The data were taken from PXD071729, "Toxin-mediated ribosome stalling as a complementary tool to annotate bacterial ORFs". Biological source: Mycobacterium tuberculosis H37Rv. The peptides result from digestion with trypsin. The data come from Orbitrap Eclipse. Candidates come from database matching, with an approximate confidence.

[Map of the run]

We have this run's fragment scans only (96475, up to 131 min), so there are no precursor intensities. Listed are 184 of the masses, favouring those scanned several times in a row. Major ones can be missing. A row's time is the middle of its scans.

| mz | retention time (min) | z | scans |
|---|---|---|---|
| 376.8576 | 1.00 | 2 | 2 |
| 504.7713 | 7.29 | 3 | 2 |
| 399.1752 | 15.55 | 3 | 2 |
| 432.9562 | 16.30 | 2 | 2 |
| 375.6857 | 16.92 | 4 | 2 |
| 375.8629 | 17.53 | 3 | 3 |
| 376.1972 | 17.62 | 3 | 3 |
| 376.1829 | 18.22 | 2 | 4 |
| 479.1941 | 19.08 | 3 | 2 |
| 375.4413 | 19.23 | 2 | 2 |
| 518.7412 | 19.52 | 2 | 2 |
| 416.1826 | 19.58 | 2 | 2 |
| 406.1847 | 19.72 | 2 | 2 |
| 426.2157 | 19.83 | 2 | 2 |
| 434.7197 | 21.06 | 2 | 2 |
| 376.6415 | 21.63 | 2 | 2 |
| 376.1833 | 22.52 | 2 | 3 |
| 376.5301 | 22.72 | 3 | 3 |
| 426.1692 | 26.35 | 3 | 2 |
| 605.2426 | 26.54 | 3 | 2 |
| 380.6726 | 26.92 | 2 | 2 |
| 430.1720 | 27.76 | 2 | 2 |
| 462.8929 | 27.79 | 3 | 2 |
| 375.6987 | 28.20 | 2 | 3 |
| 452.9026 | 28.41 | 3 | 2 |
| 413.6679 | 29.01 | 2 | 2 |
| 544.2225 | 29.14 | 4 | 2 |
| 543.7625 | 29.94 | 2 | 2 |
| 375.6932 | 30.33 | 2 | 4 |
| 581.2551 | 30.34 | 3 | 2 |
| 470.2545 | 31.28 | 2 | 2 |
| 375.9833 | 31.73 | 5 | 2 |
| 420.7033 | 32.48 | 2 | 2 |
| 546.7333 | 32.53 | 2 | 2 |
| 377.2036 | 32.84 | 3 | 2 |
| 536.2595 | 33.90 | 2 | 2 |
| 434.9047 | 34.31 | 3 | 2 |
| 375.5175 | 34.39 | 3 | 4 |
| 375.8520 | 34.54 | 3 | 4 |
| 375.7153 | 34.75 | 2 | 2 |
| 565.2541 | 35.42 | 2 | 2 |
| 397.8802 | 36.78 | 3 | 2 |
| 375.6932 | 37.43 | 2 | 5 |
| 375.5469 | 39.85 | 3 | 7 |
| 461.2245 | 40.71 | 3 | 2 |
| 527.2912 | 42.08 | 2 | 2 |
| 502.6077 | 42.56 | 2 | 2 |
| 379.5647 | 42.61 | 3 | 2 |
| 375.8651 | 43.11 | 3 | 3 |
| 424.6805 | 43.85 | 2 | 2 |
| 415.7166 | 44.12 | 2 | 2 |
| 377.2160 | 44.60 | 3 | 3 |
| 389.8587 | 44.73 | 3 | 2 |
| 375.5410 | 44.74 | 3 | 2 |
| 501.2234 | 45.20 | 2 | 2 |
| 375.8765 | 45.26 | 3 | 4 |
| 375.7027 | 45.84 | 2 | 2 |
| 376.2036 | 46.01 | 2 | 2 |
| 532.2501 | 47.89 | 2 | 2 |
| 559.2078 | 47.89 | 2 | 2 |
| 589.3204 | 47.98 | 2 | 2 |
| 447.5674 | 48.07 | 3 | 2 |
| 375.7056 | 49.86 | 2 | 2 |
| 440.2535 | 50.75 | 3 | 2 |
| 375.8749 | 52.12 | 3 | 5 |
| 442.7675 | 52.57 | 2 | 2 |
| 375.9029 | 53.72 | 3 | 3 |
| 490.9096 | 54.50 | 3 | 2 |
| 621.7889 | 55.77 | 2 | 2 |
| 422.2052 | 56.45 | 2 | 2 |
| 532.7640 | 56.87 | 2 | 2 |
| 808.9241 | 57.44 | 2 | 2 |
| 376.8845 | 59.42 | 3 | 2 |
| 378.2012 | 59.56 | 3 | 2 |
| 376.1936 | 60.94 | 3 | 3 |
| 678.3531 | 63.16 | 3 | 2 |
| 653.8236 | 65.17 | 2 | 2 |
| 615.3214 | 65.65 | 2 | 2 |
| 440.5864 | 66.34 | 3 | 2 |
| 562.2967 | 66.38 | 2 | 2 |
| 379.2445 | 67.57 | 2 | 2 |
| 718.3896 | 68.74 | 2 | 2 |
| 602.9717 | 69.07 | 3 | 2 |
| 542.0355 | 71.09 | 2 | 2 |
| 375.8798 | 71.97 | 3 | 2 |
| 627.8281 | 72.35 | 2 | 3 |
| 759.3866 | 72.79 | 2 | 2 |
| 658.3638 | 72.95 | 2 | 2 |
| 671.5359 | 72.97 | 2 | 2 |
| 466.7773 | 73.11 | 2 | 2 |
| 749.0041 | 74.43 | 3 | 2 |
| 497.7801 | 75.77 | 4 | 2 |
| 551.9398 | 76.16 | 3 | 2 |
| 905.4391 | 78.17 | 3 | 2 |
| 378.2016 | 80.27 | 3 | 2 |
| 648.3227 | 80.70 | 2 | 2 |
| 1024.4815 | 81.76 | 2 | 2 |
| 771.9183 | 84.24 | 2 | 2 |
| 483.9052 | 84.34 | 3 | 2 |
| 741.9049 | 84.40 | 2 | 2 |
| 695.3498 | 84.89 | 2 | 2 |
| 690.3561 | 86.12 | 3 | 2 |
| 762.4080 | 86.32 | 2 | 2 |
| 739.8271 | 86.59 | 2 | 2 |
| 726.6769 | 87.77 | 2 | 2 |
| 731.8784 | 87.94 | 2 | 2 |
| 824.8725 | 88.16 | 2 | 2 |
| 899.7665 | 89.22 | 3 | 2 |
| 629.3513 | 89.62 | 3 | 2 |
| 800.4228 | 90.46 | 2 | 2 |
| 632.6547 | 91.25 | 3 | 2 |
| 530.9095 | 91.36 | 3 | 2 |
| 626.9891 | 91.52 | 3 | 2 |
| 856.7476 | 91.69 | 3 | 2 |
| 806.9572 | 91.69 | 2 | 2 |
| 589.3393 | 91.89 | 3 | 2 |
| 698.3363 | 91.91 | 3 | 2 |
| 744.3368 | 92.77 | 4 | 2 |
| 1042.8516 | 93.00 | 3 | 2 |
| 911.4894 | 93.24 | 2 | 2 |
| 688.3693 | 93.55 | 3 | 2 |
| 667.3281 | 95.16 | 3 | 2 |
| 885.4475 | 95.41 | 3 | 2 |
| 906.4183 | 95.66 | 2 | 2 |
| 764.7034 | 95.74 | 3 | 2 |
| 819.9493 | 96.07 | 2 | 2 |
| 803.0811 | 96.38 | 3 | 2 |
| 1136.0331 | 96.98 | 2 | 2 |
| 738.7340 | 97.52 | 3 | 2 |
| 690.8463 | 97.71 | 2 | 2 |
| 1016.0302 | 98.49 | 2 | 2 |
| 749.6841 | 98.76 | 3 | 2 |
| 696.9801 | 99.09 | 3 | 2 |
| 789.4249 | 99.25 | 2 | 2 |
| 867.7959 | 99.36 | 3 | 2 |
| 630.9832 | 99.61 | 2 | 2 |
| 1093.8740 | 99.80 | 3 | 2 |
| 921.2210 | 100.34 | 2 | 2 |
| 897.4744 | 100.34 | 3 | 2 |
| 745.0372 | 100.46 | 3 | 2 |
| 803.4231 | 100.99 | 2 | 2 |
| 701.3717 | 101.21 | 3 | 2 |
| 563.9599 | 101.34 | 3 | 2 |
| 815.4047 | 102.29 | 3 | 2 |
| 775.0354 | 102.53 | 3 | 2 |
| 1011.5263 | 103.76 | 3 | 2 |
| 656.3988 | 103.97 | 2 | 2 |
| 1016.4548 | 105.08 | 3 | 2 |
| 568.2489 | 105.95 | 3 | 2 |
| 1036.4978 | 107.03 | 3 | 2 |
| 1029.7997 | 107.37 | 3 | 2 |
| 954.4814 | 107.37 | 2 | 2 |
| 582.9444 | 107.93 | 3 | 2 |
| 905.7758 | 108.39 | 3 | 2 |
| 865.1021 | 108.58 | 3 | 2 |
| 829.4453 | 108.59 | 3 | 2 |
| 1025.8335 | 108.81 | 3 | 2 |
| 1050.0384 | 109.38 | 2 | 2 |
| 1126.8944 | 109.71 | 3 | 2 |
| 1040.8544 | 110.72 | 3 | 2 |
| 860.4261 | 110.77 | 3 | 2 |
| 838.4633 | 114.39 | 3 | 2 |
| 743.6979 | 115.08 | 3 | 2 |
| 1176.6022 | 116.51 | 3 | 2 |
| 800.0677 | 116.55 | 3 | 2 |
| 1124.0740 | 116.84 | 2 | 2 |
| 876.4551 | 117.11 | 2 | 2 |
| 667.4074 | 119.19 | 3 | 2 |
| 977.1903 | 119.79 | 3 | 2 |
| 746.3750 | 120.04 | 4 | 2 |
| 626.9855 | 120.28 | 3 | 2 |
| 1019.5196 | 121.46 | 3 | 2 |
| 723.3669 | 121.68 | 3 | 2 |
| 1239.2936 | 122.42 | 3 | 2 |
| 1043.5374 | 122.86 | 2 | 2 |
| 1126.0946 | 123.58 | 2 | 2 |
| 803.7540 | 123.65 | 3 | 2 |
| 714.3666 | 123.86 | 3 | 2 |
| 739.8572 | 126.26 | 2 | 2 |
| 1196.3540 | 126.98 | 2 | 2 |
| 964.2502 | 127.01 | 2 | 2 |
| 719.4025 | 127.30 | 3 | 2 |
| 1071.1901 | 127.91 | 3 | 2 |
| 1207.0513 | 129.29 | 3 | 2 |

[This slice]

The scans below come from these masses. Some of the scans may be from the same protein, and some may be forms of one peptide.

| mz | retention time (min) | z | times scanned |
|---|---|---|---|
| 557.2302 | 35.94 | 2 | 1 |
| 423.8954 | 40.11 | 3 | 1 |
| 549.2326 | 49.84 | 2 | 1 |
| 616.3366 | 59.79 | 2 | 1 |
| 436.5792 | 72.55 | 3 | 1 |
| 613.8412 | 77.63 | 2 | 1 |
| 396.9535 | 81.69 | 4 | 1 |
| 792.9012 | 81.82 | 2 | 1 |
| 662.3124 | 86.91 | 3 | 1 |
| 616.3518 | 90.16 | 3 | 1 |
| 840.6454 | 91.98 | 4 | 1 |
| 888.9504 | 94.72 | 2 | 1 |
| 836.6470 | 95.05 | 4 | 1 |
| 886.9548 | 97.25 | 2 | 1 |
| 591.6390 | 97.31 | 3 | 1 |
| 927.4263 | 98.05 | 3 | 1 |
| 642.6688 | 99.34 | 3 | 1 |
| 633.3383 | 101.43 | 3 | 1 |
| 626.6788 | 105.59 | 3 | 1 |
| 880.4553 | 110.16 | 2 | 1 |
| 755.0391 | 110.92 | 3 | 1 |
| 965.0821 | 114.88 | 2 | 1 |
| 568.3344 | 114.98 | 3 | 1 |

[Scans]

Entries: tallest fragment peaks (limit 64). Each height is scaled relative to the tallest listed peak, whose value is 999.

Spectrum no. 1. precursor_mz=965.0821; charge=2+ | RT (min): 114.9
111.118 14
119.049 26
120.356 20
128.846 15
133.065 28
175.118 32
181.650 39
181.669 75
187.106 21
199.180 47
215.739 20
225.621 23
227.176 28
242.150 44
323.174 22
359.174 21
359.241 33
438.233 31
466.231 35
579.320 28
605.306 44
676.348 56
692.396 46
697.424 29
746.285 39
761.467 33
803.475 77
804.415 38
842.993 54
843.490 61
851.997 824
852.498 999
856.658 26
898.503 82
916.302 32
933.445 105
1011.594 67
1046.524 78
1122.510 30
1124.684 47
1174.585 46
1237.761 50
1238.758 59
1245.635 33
Peptide call: ILPPDGVLLLHTITGLTR
Confidence in the match: 0.99
Explained peaks: y1 at 175.12; y7 at 761.47; y8 at 898.50; y9 at 1011.59; y10 at 1124.68; y11 at 1237.76; y13++ at 697.42; y15++ at 803.48; y16++ at 852.00; b2 at 227.18; b7 at 692.40; y16-H2O++ at 842.99; y16-NH3++ at 843.49; a2 at 199.18; internal PPDGV at 466.23; y16++ isotope at 852.50; y11 isotope at 1238.76

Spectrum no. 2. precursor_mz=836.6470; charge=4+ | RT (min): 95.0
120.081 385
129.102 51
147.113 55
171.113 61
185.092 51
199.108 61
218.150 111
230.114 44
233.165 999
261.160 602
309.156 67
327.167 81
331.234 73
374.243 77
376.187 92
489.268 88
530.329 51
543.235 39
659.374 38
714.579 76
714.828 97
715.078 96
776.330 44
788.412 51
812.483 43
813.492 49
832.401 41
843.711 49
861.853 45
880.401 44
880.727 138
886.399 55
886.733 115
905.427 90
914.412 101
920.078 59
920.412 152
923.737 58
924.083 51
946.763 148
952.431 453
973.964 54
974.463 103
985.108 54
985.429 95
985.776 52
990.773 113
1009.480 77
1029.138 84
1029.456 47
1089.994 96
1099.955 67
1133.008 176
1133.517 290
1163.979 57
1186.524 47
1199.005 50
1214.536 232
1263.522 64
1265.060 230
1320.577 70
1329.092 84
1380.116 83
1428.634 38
Peptide call: LFLDPTQTYSC(+57.02)AHFEREDMTLEEAQIAK
Confidence in the match: 0.99
Explained peaks: y1 at 147.11; y2 at 218.15; y3 at 331.23; y5 at 530.33; y6 at 659.37; y7 at 788.41; y15++ at 905.43; y16++ at 973.96; y17++ at 1009.48; y19++ at 1133.01; y20++ at 1214.54; y21++ at 1265.06; y21+++ at 843.71; y22++ at 1329.09; y22+++ at 886.40; y23+++ at 920.08; y24+++ at 952.43; y25+++ at 990.77; b2 at 261.16; b3 at 374.24; b4 at 489.27; y1-H2O at 129.10; y22-NH3++ at 1320.58; a2 at 233.17; precursor-NH3++++ at 832.40; internal PT-CO at 171.11; internal PT at 199.11; internal TQ at 230.11; internal PTQ-H2O at 309.16; internal PTQ at 327.17; internal FLD at 376.19; imm F at 120.08; y22+++ isotope at 886.73; y23+++ isotope at 920.41; y16++ isotope at 974.46; y19++ isotope at 1133.52

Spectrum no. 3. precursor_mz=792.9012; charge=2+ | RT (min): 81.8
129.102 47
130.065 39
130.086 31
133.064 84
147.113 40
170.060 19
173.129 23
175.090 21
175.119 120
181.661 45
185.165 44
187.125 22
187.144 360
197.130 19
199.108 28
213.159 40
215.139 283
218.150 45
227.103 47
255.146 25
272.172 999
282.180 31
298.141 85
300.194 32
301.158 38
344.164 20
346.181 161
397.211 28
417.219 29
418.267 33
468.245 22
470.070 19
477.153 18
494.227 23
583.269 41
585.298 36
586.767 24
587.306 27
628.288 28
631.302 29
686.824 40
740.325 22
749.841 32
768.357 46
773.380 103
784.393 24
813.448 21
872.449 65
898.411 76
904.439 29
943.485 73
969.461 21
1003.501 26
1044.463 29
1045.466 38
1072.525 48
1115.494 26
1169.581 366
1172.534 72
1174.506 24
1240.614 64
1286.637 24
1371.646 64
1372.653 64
Peptide call: IVSIGAFEHFGHDR
Confidence in the match: 0.90
Explained peaks: y1 at 175.12; y5 at 631.30; y6 at 768.36; y8 at 1044.46; y9 at 1115.49; y10 at 1172.53; y10++ at 586.77; y12 at 1372.65; y12++ at 686.82; b2 at 213.16; b3 at 300.19; b3-H2O at 282.18; a2 at 185.17; precursor-NH3++ at 784.39; y8 isotope at 1045.47
Further peaks fit a co-eluting peptide: TIMAPEAVGESLDPR (2+), giving b2 at 215.14; y2 at 272.17; b3 at 346.18; b4 at 417.22; y7 at 773.38; y8 at 872.45; y9 at 943.49; y10 at 1072.53; y11 at 1169.58; y12 at 1240.61

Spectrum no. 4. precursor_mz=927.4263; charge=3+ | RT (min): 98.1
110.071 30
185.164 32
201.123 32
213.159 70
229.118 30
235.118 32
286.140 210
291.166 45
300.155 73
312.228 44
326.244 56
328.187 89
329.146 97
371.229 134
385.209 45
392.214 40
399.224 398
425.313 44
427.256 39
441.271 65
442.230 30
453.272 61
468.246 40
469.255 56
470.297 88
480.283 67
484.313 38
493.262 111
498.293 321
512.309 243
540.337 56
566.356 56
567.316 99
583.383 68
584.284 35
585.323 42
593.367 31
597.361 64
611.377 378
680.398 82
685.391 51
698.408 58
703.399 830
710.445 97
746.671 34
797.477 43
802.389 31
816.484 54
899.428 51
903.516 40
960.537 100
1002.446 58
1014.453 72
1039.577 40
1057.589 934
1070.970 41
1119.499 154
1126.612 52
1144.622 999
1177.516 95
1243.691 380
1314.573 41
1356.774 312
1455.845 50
Peptide call: VNDLTPHFEDVQAHYDLSDDFFR
Confidence in the match: 0.90
Explained peaks: y3 at 469.26; y4 at 584.28; y7 at 899.43; y8 at 1014.45; y9 at 1177.52; y10 at 1314.57; y16++ at 1002.45; y17++ at 1070.97; y18++ at 1119.50; b3 at 329.15; b4 at 442.23; imm H at 110.07

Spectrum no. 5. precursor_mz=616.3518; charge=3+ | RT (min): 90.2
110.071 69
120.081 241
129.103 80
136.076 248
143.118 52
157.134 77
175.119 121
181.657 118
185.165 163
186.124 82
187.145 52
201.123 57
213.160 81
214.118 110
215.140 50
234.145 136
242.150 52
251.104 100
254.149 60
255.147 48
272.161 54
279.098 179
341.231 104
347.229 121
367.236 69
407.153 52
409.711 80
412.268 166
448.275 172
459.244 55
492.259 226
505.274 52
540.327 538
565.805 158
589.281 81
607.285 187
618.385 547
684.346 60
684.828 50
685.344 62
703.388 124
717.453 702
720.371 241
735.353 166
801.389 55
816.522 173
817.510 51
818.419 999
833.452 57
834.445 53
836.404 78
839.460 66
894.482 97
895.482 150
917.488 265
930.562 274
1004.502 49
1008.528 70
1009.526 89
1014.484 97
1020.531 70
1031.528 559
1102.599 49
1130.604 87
Peptide call: RAIAQYDVNVVGLTLSK
Confidence in the match: 0.99
Explained peaks: y2 at 234.15; y3 at 347.23; y4 at 448.28; y6 at 618.39; y7 at 717.45; y8 at 816.52; y9 at 930.56; b3 at 341.23; b4 at 412.27; b5 at 540.33; b6 at 703.39; b7 at 818.42; b7++ at 409.71; b8 at 917.49; b8++ at 459.24; b9 at 1031.53; b10 at 1130.60; b10++ at 565.81; y1-H2O at 129.10; b7-NH3 at 801.39; a10 at 1102.60; internal VN-CO at 186.12; internal LT-CO at 187.15; internal LS at 201.12; internal VN at 214.12; internal LT at 215.14; internal YD-CO at 251.10; internal GLT-H2O at 254.15; internal GLT at 272.16; internal YD at 279.10; imm Y at 136.08

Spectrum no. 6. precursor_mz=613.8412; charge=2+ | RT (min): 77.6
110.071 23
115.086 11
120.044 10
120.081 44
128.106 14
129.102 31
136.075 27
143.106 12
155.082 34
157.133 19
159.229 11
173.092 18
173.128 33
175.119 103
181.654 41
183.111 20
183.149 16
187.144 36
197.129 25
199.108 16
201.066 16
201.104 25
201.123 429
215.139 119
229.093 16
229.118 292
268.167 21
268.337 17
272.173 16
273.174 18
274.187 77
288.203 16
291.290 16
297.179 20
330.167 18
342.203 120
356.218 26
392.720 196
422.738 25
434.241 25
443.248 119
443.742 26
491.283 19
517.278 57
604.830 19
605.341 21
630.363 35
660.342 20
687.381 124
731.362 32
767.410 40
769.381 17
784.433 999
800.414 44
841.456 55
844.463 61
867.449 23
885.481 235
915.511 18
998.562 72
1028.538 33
Peptide call: DLLTPGINEVR
Confidence in the match: 0.99
Explained peaks: y1 at 175.12; y2 at 274.19; y4 at 517.28; y5 at 630.36; y6 at 687.38; y7 at 784.43; y7++ at 392.72; y8 at 885.48; y9 at 998.56; b2 at 229.12; b3 at 342.20; b4 at 443.25; y7-NH3 at 767.41; y8-H2O++ at 434.24; a2 at 201.12; precursor-H2O++ at 604.83; internal PG at 155.08; internal LT-CO at 187.14; internal LT-H2O at 197.13; internal TP at 199.11; internal LT at 215.14; internal PGI at 268.17

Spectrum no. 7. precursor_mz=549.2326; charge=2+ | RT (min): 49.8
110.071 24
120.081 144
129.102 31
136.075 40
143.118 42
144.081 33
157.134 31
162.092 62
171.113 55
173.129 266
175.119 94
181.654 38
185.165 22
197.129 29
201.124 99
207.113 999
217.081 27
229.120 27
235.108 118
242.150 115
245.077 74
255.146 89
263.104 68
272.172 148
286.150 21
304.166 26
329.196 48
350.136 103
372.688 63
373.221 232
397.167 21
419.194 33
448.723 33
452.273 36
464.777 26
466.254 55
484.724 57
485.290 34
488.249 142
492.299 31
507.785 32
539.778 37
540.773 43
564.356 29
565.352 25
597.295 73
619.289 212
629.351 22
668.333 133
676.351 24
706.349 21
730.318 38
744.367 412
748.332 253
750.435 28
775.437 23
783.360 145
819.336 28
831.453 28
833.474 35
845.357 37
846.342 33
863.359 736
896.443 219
Peptide call: SFDEMDTPR
Confidence in the match: 0.99
Explained peaks: y1 at 175.12; y2 at 272.17; y3 at 373.22; y4 at 488.25; y5 at 619.29; y6 at 748.33; y7 at 863.36; b2 at 235.11; b3 at 350.14; y2-NH3 at 255.15; y6-H2O at 730.32; a2 at 207.11; internal DT at 217.08; internal DE at 245.08; internal FD at 263.10; imm F at 120.08
Further peaks fit a co-eluting peptide: TVLDAMGHPR (2+), giving b2 at 201.12; y4 at 466.25; y5 at 597.30; y6 at 668.33; y7 at 783.36; y8 at 896.44

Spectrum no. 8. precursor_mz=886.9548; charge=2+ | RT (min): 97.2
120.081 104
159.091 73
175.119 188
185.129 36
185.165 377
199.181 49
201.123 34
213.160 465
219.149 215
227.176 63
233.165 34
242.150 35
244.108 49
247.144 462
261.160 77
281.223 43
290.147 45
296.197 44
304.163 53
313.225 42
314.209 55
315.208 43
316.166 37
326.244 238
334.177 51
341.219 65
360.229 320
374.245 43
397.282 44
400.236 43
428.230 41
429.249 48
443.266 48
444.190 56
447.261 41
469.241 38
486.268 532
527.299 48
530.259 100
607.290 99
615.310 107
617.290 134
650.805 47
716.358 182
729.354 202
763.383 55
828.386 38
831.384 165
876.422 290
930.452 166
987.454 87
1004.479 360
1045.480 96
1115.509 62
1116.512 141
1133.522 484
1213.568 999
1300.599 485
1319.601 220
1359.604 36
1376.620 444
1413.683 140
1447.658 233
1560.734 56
Peptide call: VLLAGWEQFNEPVDR
Confidence in the match: 0.99
Explained peaks: y1 at 175.12; y2 at 290.15; y4 at 486.27; y5 at 615.31; y6 at 729.35; y7 at 876.42; y8 at 1004.48; y9 at 1133.52; y10 at 1319.60; y11 at 1376.62; y12 at 1447.66; y13 at 1560.73; b2 at 213.16; b3 at 326.24; b4 at 397.28; y4-NH3 at 469.24; y8-NH3 at 987.45; y9-H2O at 1115.51; y11-NH3 at 1359.60; a2 at 185.17; internal LA at 185.13; internal LL-CO at 199.18; internal LL at 227.18; internal LAG at 242.15; internal GW at 244.11; internal LAGW at 428.23; internal WEQ at 444.19; imm F at 120.08; imm W at 159.09

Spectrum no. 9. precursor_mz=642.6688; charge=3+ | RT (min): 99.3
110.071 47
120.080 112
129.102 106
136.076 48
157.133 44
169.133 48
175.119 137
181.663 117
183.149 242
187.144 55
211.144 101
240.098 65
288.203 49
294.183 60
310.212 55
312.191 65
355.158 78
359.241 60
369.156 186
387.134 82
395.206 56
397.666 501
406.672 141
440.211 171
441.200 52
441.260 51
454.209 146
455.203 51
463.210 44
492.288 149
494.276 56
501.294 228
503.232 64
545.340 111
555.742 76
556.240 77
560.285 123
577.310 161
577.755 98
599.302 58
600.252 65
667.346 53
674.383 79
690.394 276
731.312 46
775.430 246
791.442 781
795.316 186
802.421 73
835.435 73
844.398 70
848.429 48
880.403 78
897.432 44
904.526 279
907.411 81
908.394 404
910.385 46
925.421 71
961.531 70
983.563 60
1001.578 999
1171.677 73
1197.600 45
Peptide call: QQM(+15.99)VDHGLPLTLW(+31.99)LAR
Confidence in the match: 0.90
Explained peaks: y1 at 175.12; y3 at 359.24; y4 at 577.31; y5 at 690.39; y6 at 791.44; y7 at 904.53; y8 at 1001.58; y8++ at 501.29; y10 at 1171.68; y14++ at 835.44; b4 at 503.23; b7++ at 406.67; b8 at 925.42; b8++ at 463.21; y4-NH3 at 560.29; y8-H2O at 983.56; y8-H2O++ at 492.29; b2-NH3 at 240.10; b3-NH3 at 387.13; b6-H2O++ at 369.16; b7-NH3 at 795.32; b7-H2O++ at 397.67; b8-H2O at 907.41; b8-NH3 at 908.39; b8-H2O++ at 454.21; internal LP-CO at 183.15; internal LP at 211.14; internal PLT-H2O at 294.18; internal PLT at 312.19; imm H at 110.07

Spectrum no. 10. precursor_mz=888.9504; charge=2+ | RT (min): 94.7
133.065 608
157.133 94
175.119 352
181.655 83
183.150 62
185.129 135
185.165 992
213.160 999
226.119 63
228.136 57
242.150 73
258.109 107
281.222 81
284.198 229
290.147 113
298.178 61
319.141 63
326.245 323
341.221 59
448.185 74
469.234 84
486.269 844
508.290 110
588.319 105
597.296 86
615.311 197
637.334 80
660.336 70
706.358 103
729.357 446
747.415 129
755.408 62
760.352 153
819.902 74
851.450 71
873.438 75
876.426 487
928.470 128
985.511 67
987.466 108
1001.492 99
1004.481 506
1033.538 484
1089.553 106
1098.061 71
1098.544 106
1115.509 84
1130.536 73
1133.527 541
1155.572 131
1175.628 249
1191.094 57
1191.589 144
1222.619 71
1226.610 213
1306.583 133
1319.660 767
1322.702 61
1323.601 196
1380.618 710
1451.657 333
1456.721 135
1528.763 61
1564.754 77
Against scan 8, the neutral mass is about 3.99 Da heavier. Shared peaks include that scan's y1, y2, y4, y5, y6, y7, y8 and y9. Moved by the same mass: scan 8's y10 to 1323.60, y11 to 1380.62, y12 to 1451.66, y13 to 1564.75.
Peptide call: VLLAGW(+3.99)EQFNEPVDR
Confidence in the match: 0.90
Explained peaks: y1 at 175.12; y2 at 290.15; y4 at 486.27; y5 at 615.31; y6 at 729.36; y7 at 876.43; y8 at 1004.48; y9 at 1133.53; y10 at 1323.60; y11 at 1380.62; y12 at 1451.66; y13 at 1564.75; b2 at 213.16; b3 at 326.25; y5-H2O at 597.30; y9-H2O at 1115.51; y10-NH3 at 1306.58; b7-H2O at 755.41; a2 at 185.17; internal LA-CO at 157.13; internal LA at 185.13; internal LAG at 242.15; internal EQ at 258.11; internal AGW(+3.99) at 319.14; internal W(+3.99)EQ at 448.19

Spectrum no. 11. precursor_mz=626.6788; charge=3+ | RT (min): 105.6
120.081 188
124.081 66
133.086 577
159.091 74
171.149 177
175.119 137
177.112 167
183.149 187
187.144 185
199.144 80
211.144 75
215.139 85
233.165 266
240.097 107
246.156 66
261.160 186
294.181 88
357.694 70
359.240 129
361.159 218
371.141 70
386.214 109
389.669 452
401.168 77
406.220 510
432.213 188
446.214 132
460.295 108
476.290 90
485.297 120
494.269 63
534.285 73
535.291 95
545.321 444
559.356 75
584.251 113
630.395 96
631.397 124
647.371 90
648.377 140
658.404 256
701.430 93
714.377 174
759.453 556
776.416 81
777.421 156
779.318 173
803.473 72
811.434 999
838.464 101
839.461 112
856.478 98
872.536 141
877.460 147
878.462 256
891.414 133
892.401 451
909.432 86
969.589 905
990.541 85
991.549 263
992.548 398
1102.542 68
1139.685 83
Peptide call: QQMVDHGLPLTLWLAR
Confidence in the match: 0.90
Explained peaks: y1 at 175.12; y2 at 246.16; y3 at 359.24; y4 at 545.32; y5 at 658.40; y6 at 759.45; y7 at 872.54; y8 at 969.59; y8++ at 485.30; y10 at 1139.69; b8 at 909.43; y8-H2O++ at 476.29; b2-NH3 at 240.10; b3-NH3 at 371.14; b5-H2O at 584.25; b6-H2O++ at 361.16; b7-NH3 at 779.32; b7-H2O++ at 389.67; b8-H2O at 891.41; b8-NH3 at 892.40; b8-H2O++ at 446.21; b10-NH3 at 1102.54; internal LP-CO at 183.15; internal LT-CO at 187.14; internal LP at 211.14; internal LT at 215.14; imm W at 159.09

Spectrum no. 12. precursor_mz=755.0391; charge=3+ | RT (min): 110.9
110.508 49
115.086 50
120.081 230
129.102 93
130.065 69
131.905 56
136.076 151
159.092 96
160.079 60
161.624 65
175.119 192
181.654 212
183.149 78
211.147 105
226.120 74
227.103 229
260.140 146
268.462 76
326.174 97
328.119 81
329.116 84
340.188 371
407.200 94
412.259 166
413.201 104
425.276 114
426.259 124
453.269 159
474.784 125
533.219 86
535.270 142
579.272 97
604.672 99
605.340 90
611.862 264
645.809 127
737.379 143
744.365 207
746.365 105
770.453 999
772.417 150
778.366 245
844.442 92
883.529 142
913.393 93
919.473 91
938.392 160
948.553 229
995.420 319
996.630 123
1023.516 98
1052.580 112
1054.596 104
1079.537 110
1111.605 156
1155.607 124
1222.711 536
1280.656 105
Peptide call: LGLQPGM(+15.99)TLLDIGC(+57.02)GWGATMR
Confidence in the match: 0.90
Explained peaks: y1 at 175.12; y3 at 407.20; y5 at 535.27; y7 at 778.37; y8 at 938.39; y9 at 995.42; b4 at 412.26; b11 at 1155.61; imm W at 159.09

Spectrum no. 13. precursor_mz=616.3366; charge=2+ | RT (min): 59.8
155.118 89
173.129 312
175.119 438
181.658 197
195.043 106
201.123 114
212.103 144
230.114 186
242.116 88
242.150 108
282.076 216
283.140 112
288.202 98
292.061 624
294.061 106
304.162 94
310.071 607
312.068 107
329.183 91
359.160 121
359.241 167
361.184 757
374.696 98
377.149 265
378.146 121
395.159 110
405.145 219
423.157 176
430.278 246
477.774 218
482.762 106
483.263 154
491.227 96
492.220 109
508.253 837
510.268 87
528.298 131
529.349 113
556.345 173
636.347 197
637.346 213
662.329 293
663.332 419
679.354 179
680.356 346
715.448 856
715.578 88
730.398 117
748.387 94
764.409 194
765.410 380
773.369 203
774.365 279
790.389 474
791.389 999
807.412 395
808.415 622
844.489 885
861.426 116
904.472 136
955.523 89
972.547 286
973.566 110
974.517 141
Peptide call: ASTQEVSVAALR
Confidence in the match: 0.99
Explained peaks: y1 at 175.12; y2 at 288.20; y3 at 359.24; y4 at 430.28; y5 at 529.35; y7 at 715.45; y8 at 844.49; y9 at 972.55; y9-NH3 at 955.52; y9-H2O++ at 477.77; y10-H2O++ at 528.30; b3-H2O at 242.12; internal VAA at 242.15; internal SVAA at 329.18

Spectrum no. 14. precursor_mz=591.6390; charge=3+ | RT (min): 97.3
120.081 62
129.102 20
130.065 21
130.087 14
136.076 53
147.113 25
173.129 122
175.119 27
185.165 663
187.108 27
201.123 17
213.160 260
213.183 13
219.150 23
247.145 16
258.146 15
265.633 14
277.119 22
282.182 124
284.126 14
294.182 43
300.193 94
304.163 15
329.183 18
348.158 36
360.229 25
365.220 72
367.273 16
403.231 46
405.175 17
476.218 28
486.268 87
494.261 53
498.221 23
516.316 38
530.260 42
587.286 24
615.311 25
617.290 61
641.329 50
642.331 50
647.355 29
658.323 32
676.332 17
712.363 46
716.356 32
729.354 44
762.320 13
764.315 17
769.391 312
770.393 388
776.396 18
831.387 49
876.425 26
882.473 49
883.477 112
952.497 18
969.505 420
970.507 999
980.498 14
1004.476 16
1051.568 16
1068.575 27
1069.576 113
Same neutral mass as scan 8, at another charge and at about the same time. Recurring here: that scan's b2, y1, y4, y5, y6, y7 and y8.
Peptide call: VLLAGWEQFNEPVDR
Confidence in the match: 0.90
Explained peaks: y1 at 175.12; y4 at 486.27; y5 at 615.31; y6 at 729.35; y7 at 876.43; y8 at 1004.48; b2 at 213.16; a2 at 185.17; internal EQF at 405.18; imm F at 120.08
Further peaks fit a co-eluting peptide: IVSIGAFEAFK (2+), giving y1 at 147.11; y2 at 294.18; b3 at 300.19; y3 at 365.22; y4 at 494.26; y5 at 641.33; y6 at 712.36; y7 at 769.39; y8 at 882.47; y9 at 969.51; y10 at 1068.58

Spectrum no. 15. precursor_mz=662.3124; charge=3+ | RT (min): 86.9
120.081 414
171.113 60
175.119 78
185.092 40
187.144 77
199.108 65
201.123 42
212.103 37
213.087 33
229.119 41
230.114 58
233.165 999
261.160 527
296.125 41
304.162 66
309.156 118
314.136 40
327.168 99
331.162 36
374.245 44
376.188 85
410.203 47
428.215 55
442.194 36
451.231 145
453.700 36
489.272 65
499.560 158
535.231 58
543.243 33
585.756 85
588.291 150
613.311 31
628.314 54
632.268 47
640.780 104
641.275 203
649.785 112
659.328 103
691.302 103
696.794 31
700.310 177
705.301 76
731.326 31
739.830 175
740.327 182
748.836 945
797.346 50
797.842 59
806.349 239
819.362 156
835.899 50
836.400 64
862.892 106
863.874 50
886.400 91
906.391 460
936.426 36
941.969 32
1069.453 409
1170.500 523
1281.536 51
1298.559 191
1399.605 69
Compared with scan 2, this peptide measures about 1358.64 Da lighter. Recurring here: scan 2's b2, b3 and b4. Moved by the same mass, divided by the ion's charge: scan 2's y22++ to 649.79 (y10++ here).
Peptide call: LFLDPTQTYSC(+57.02)AHFER
Confidence in the match: 0.99
Explained peaks: y1 at 175.12; y2 at 304.16; y3 at 451.23; y4 at 588.29; y5 at 659.33; y6 at 819.36; y7 at 906.39; y7++ at 453.70; y8 at 1069.45; y8++ at 535.23; y9 at 1170.50; y9++ at 585.76; y10 at 1298.56; y10++ at 649.79; y11 at 1399.61; y11++ at 700.31; y12++ at 748.84; y13++ at 806.35; y14++ at 862.89; y15++ at 936.43; b2 at 261.16; b3 at 374.25; b4 at 489.27; y10-NH3 at 1281.54; y10-H2O++ at 640.78; y10-NH3++ at 641.28; y11-H2O++ at 691.30; y12-H2O++ at 739.83; y12-NH3++ at 740.33; y13-H2O++ at 797.35; y13-NH3++ at 797.84; a2 at 233.17; internal PT-CO at 171.11; internal DP-CO at 185.09; internal PT at 199.11; internal LD-CO at 201.12; internal TQ-H2O at 212.10; internal DP at 213.09; internal LD at 229.12; internal TQ at 230.11; internal DPT-H2O at 296.13; internal PTQ-H2O at 309.16; internal DPT at 314.14; internal PTQ at 327.17; internal TQT at 331.16; internal FLD at 376.19; internal PTQT at 428.22; internal DPTQ at 442.19; imm F at 120.08

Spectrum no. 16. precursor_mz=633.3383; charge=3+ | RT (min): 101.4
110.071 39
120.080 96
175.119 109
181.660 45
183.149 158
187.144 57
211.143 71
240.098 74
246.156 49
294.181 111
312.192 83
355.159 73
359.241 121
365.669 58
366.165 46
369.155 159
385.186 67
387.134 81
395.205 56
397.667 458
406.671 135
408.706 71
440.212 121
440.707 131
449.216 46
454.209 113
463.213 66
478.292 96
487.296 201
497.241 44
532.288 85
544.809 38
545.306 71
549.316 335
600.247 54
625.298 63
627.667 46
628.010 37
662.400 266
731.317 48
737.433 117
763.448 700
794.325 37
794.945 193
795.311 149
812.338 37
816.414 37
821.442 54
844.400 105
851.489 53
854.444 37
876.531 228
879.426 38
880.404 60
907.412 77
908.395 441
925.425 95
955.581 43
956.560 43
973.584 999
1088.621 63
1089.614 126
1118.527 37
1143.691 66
Against scan 11, this peptide measures about 19.98 Da heavier. Shared peaks include that scan's y1, y2 and y3.
Peptide call: QQM(+15.99)VDHGLPLTLW(+3.99)LAR
Confidence in the match: 0.90
Explained peaks: y1 at 175.12; y2 at 246.16; y3 at 359.24; y4 at 549.32; y5 at 662.40; y6 at 763.45; y7 at 876.53; y8 at 973.58; y8++ at 487.30; y10 at 1143.69; y14++ at 821.44; b7 at 812.34; b7++ at 406.67; b8 at 925.43; b8++ at 463.21; y4-NH3 at 532.29; y8-H2O at 955.58; y8-NH3 at 956.56; y8-H2O++ at 478.29; b2-NH3 at 240.10; b3-NH3 at 387.13; b5-H2O at 600.25; b6-H2O++ at 369.16; b7-H2O at 794.33; b7-NH3 at 795.31; b7-H2O++ at 397.67; b8-H2O at 907.41; b8-NH3 at 908.40; b8-H2O++ at 454.21; b10-NH3 at 1118.53; precursor-NH3+++ at 627.67; internal LP-CO at 183.15; internal LP at 211.14; internal PLT-H2O at 294.18; internal PLT at 312.19; imm H at 110.07

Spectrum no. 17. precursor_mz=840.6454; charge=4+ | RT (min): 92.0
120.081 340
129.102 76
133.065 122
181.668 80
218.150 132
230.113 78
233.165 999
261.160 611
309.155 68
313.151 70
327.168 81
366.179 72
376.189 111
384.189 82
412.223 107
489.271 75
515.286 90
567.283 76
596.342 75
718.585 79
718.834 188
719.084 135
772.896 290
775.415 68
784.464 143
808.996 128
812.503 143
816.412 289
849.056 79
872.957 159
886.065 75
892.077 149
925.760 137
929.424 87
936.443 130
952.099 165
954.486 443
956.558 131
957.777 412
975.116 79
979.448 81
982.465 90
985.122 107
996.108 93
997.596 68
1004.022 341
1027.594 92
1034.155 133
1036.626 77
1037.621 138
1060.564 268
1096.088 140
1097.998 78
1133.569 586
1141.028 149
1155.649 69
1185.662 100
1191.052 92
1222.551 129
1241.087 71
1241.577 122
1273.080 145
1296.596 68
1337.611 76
Relative to scan 2, the neutral mass is about 15.99 Da heavier. Shared peaks include scan 2's b2, b4 and y2. Shifted by that mass, divided by the ion's charge: scan 2's y19++ to 1141.03, y20++ to 1222.55, y21++ to 1273.08, y21+++ to 849.06, y24+++ to 957.78.
Peptide call: LFLDPTQTYSC(+57.02)AHFEREDM(+15.99)TLEEAQIAK
Confidence in the match: 0.90
Explained peaks: y2 at 218.15; y19++ at 1141.03; y20++ at 1222.55; y21++ at 1273.08; y21+++ at 849.06; y24+++ at 957.78; y25+++ at 996.11; b2 at 261.16; b4 at 489.27; y1-H2O at 129.10; a2 at 233.17; internal PTQ-H2O at 309.16; internal PTQ at 327.17; internal FLD at 376.19; imm F at 120.08

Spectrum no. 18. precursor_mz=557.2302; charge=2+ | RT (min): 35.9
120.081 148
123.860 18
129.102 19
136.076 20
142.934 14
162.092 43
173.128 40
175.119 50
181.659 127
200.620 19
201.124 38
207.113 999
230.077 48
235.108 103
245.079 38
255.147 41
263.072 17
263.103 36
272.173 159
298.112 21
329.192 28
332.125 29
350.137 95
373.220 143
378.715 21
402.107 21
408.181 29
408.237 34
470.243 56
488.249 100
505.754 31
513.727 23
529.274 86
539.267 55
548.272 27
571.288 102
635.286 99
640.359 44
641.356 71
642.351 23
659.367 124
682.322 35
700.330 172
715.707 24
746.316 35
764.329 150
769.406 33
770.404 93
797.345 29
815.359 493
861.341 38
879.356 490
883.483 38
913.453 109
Compared with scan 7, this peptide measures about 16.00 Da heavier. Recurring here: scan 7's b2, b3, y1, y2, y3 and y4. Shifted by that mass: that scan's y5 to 635.29, y6 to 764.33, y7 to 879.36.
Peptide call: SFDEM(+15.99)DTPR
Confidence in the match: 0.99
Explained peaks: y1 at 175.12; y2 at 272.17; y3 at 373.22; y4 at 488.25; y5 at 635.29; y6 at 764.33; y7 at 879.36; b2 at 235.11; b3 at 350.14; y2-NH3 at 255.15; y4-H2O at 470.24; y5-CH4SO at 571.29; y6-CH4SO at 700.33; y6-H2O at 746.32; y7-CH4SO at 815.36; y7-H2O at 861.34; b3-H2O at 332.13; a2 at 207.11; internal DE at 245.08; internal M(+15.99)D at 263.07; internal FD at 263.10; imm F at 120.08

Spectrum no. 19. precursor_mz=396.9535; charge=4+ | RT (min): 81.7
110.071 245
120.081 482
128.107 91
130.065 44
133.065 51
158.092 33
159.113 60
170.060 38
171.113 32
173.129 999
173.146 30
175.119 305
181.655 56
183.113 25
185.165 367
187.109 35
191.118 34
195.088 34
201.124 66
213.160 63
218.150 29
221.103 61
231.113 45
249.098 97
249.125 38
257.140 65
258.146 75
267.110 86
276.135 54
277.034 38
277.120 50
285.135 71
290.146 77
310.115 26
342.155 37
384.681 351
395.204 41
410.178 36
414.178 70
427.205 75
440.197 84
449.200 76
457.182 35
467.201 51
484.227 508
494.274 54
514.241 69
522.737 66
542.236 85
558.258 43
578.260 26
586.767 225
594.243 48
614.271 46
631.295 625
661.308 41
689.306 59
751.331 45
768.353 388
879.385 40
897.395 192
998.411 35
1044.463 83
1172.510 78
Same neutral mass as scan 3, at another charge and at about the same time. The peaks in common include scan 3's b2, y1, y5, y6, y8 and y10++.
Peptide call: IVSIGAFEHFGHDR
Confidence in the match: 0.99
Explained peaks: y1 at 175.12; y2 at 290.15; y3 at 427.21; y4 at 484.23; y5 at 631.30; y6 at 768.35; y6++ at 384.68; y7 at 897.40; y7++ at 449.20; y8 at 1044.46; y8++ at 522.74; y9++ at 558.26; y10++ at 586.77; b2 at 213.16; y1-NH3 at 158.09; y3-NH3 at 410.18; y4-NH3 at 467.20; y5-NH3 at 614.27; y6-NH3 at 751.33; y7-H2O at 879.39; y7-H2O++ at 440.20; a2 at 185.17; internal VS-CO at 159.11; internal IG at 171.11; internal SI-CO at 173.13; internal SI-H2O at 183.11; internal VS at 187.11; internal GH at 195.09; internal SI at 201.12; internal EH-H2O at 249.10; internal FE-CO at 249.13; internal HF-CO at 257.14; internal SIG at 258.15; internal EH at 267.11; internal GAF at 276.14; internal FE at 277.12; internal HF at 285.14; internal GHD at 310.12; internal HFG at 342.16; internal FEH at 414.18; internal FGHD at 457.18; imm H at 110.07; imm F at 120.08

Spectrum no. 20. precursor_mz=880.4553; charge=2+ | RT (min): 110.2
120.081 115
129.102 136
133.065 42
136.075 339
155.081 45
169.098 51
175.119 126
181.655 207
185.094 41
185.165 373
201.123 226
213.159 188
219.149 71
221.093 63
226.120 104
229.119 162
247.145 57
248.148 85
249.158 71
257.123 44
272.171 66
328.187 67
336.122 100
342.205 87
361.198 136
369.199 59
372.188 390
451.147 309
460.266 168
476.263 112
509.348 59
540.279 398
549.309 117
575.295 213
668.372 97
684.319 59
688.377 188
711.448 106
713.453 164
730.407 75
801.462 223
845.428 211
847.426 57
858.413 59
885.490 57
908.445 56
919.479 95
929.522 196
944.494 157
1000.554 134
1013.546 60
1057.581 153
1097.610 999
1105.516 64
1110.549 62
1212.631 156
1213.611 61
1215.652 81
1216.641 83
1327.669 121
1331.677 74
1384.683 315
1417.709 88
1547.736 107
Peptide call: VLYGDDPAQLLDVWR
Confidence in the match: 0.99
Explained peaks: y1 at 175.12; y2 at 361.20; y3 at 460.27; y4 at 575.30; y5 at 688.38; y6 at 801.46; y7 at 929.52; y8 at 1000.55; y9 at 1097.61; y9++ at 549.31; y10 at 1212.63; y11 at 1327.67; y12 at 1384.68; y13 at 1547.74; b2 at 213.16; a2 at 185.17; internal PA at 169.10; internal LD-CO at 201.12; internal YG at 221.09; internal LD at 229.12; internal LDV at 328.19; internal LLD at 342.21; internal YGDD at 451.15; imm Y at 136.08

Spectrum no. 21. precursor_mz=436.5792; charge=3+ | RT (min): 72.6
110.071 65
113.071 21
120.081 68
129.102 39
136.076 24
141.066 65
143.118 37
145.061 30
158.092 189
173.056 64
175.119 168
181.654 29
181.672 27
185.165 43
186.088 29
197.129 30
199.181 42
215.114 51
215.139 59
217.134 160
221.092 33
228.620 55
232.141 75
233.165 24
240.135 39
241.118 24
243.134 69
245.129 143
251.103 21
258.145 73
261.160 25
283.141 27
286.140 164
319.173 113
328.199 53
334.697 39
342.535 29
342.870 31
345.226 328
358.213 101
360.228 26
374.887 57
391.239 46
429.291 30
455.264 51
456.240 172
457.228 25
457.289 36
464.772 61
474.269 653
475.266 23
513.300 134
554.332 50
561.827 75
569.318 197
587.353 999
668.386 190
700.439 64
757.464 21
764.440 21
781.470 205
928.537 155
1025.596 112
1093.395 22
Peptide call: NAPPFLVIHGSR
Confidence in the match: 0.98
Explained peaks: y1 at 175.12; y3 at 319.17; y4++ at 228.62; y5 at 569.32; y6 at 668.39; y6++ at 334.70; y7 at 781.47; y7++ at 391.24; y8 at 928.54; y8++ at 464.77; y9 at 1025.60; y9++ at 513.30; y9+++ at 342.54; y10++ at 561.83; y10+++ at 374.89; b2 at 186.09; b3 at 283.14; y2-NH3 at 245.13; y7-NH3 at 764.44; a2 at 158.09; internal PFL at 358.21; internal FLV at 360.23; internal PPFL at 455.26; internal PPFLV at 554.33; imm H at 110.07; imm F at 120.08; y9+++ isotope at 342.87
Further peaks fit a co-eluting peptide: DGLLEIGR (2+), giving b2 at 173.06; y2 at 232.14; b3 at 286.14; y3 at 345.23; y4 at 474.27; y5 at 587.35; y6 at 700.44; y7 at 757.46

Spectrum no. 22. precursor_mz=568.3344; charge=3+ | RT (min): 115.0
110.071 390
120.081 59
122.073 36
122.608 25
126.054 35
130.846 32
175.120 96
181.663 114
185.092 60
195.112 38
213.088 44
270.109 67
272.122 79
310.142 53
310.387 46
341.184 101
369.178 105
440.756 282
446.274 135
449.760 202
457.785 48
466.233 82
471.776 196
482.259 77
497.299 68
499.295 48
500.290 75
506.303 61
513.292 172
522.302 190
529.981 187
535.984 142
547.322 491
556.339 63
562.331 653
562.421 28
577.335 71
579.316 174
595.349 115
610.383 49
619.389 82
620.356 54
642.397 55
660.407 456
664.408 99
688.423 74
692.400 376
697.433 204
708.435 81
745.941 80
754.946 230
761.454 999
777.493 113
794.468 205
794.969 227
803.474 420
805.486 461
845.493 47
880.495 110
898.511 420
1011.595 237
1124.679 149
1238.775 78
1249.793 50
Against scan 1, this peptide measures about 226.17 Da lighter. The peaks in common include scan 1's y1, y7, y8, y9, y10, y13++ and y15++. Shifted by that mass: that scan's b7 to 466.23 (b5 here).
Peptide call: PPDGVLLLHTITGLTR
Confidence in the match: 0.99
Explained peaks: y1 at 175.12; y4 at 446.27; y5 at 547.32; y6 at 660.41; y7 at 761.45; y8 at 898.51; y8++ at 449.76; y9 at 1011.60; y9++ at 506.30; y10 at 1124.68; y11++ at 619.39; y13++ at 697.43; y14++ at 754.95; y15++ at 803.47; y15+++ at 535.98; b2 at 195.11; b3 at 310.14; b5 at 466.23; b6 at 579.32; b7 at 692.40; b8 at 805.49; b9++ at 471.78; b10++ at 522.30; y6-H2O at 642.40; y8-H2O++ at 440.76; y9-H2O++ at 497.30; y11-H2O++ at 610.38; y13-H2O++ at 688.42; y14-H2O++ at 745.94; y15-H2O++ at 794.47; b10-H2O++ at 513.29; b12-H2O++ at 620.36; a7 at 664.41; a8 at 777.49; precursor-H2O+++ at 562.33; internal PD-CO at 185.09; internal PD at 213.09; internal PDG at 270.11; internal PDGV at 369.18; internal PDGVL at 482.26; internal PDGVLL at 595.35; imm H at 110.07; y15-H2O++ isotope at 794.97

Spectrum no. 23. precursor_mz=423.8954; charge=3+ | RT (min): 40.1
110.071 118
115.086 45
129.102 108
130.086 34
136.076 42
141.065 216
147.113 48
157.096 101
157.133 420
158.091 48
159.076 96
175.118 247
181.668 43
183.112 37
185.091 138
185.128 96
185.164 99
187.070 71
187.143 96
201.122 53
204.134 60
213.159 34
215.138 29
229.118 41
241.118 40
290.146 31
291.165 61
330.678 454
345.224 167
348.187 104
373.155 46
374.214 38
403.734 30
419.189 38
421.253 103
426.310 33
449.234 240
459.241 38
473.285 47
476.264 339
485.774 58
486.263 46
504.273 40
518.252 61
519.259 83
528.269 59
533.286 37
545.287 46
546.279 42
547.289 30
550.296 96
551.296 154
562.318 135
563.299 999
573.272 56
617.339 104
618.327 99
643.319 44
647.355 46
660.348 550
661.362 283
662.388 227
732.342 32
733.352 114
Peptide call: TIDRHPEVFR
Confidence in the match: 0.90
Explained peaks: y1 at 175.12; y3 at 421.25; y4 at 550.30; y5 at 647.36; y8++ at 528.27; b2 at 215.14; b4 at 486.26; y1-NH3 at 158.09; y8-H2O++ at 519.26; a2 at 187.14; imm H at 110.07
Further peaks fit a co-eluting peptide: AIVITGSGK (2+), giving y1 at 147.11; b2 at 185.13; y2 at 204.13; y3 at 291.17; y4 at 348.19; y5 at 449.23; y6 at 562.32

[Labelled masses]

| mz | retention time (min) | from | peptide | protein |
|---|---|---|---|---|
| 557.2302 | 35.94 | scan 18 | SFDEM(+15.99)DTPR | mmaA2 |
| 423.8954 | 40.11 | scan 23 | TIDRHPEVFR | lipC |
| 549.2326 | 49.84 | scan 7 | SFDEMDTPR | mmaA2 |
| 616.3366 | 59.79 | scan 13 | ASTQEVSVAALR | lipC |
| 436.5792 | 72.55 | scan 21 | NAPPFLVIHGSR | lipC |
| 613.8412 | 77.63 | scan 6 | DLLTPGINEVR | lipC |
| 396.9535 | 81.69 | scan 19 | IVSIGAFEHFGHDR | mmaA2 |
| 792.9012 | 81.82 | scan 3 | IVSIGAFEHFGHDR | mmaA2 |
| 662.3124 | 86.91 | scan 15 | LFLDPTQTYSC(+57.02)AHFER | mmaA2 |
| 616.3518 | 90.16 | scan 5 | RAIAQYDVNVVGLTLSK | mmaA2 |
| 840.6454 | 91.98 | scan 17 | LFLDPTQTYSC(+57.02)AHFEREDM(+15.99)TLEEAQIAK | mmaA2 |
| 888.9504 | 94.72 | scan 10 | VLLAGW(+3.99)EQFNEPVDR | mmaA2 |
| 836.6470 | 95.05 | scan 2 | LFLDPTQTYSC(+57.02)AHFEREDMTLEEAQIAK | mmaA2 |
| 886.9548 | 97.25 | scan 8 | VLLAGWEQFNEPVDR | mmaA2 |
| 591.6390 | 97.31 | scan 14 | VLLAGWEQFNEPVDR | mmaA2 |
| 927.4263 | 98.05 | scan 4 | VNDLTPHFEDVQAHYDLSDDFFR | mmaA2 |
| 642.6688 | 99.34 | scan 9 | QQM(+15.99)VDHGLPLTLW(+31.99)LAR | mmaA2 |
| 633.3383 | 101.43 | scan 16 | QQM(+15.99)VDHGLPLTLW(+3.99)LAR | mmaA2 |
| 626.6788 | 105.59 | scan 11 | QQMVDHGLPLTLWLAR | mmaA2 |
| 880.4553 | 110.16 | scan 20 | VLYGDDPAQLLDVWR | lipC |
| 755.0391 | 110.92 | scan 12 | LGLQPGM(+15.99)TLLDIGC(+57.02)GWGATMR | mmaA2 |
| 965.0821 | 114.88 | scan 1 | ILPPDGVLLLHTITGLTR | mmaA2 |
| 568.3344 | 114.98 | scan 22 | PPDGVLLLHTITGLTR | mmaA2 |

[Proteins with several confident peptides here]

- Scans 1, 2, 3, 4, 5, 7, 8, 9, 10, 11, 12, 14, 15, 16, 17, 18, 19 and 22: 11 peptides of Cyclopropane mycolic acid synthase MmaA2 (mmaA2, Q79FX6). These scans cover residues 2-52, 60-97, 106-114, 118-146 and 157-190 of its 287 residues.
- Scans 6, 13, 20, 21 and 23: 5 peptides of Esterase LipC (lipC, P96402). These scans cover residues 71-81, 86-97, 133-147, 302-311 and 322-333 of its 403 residues.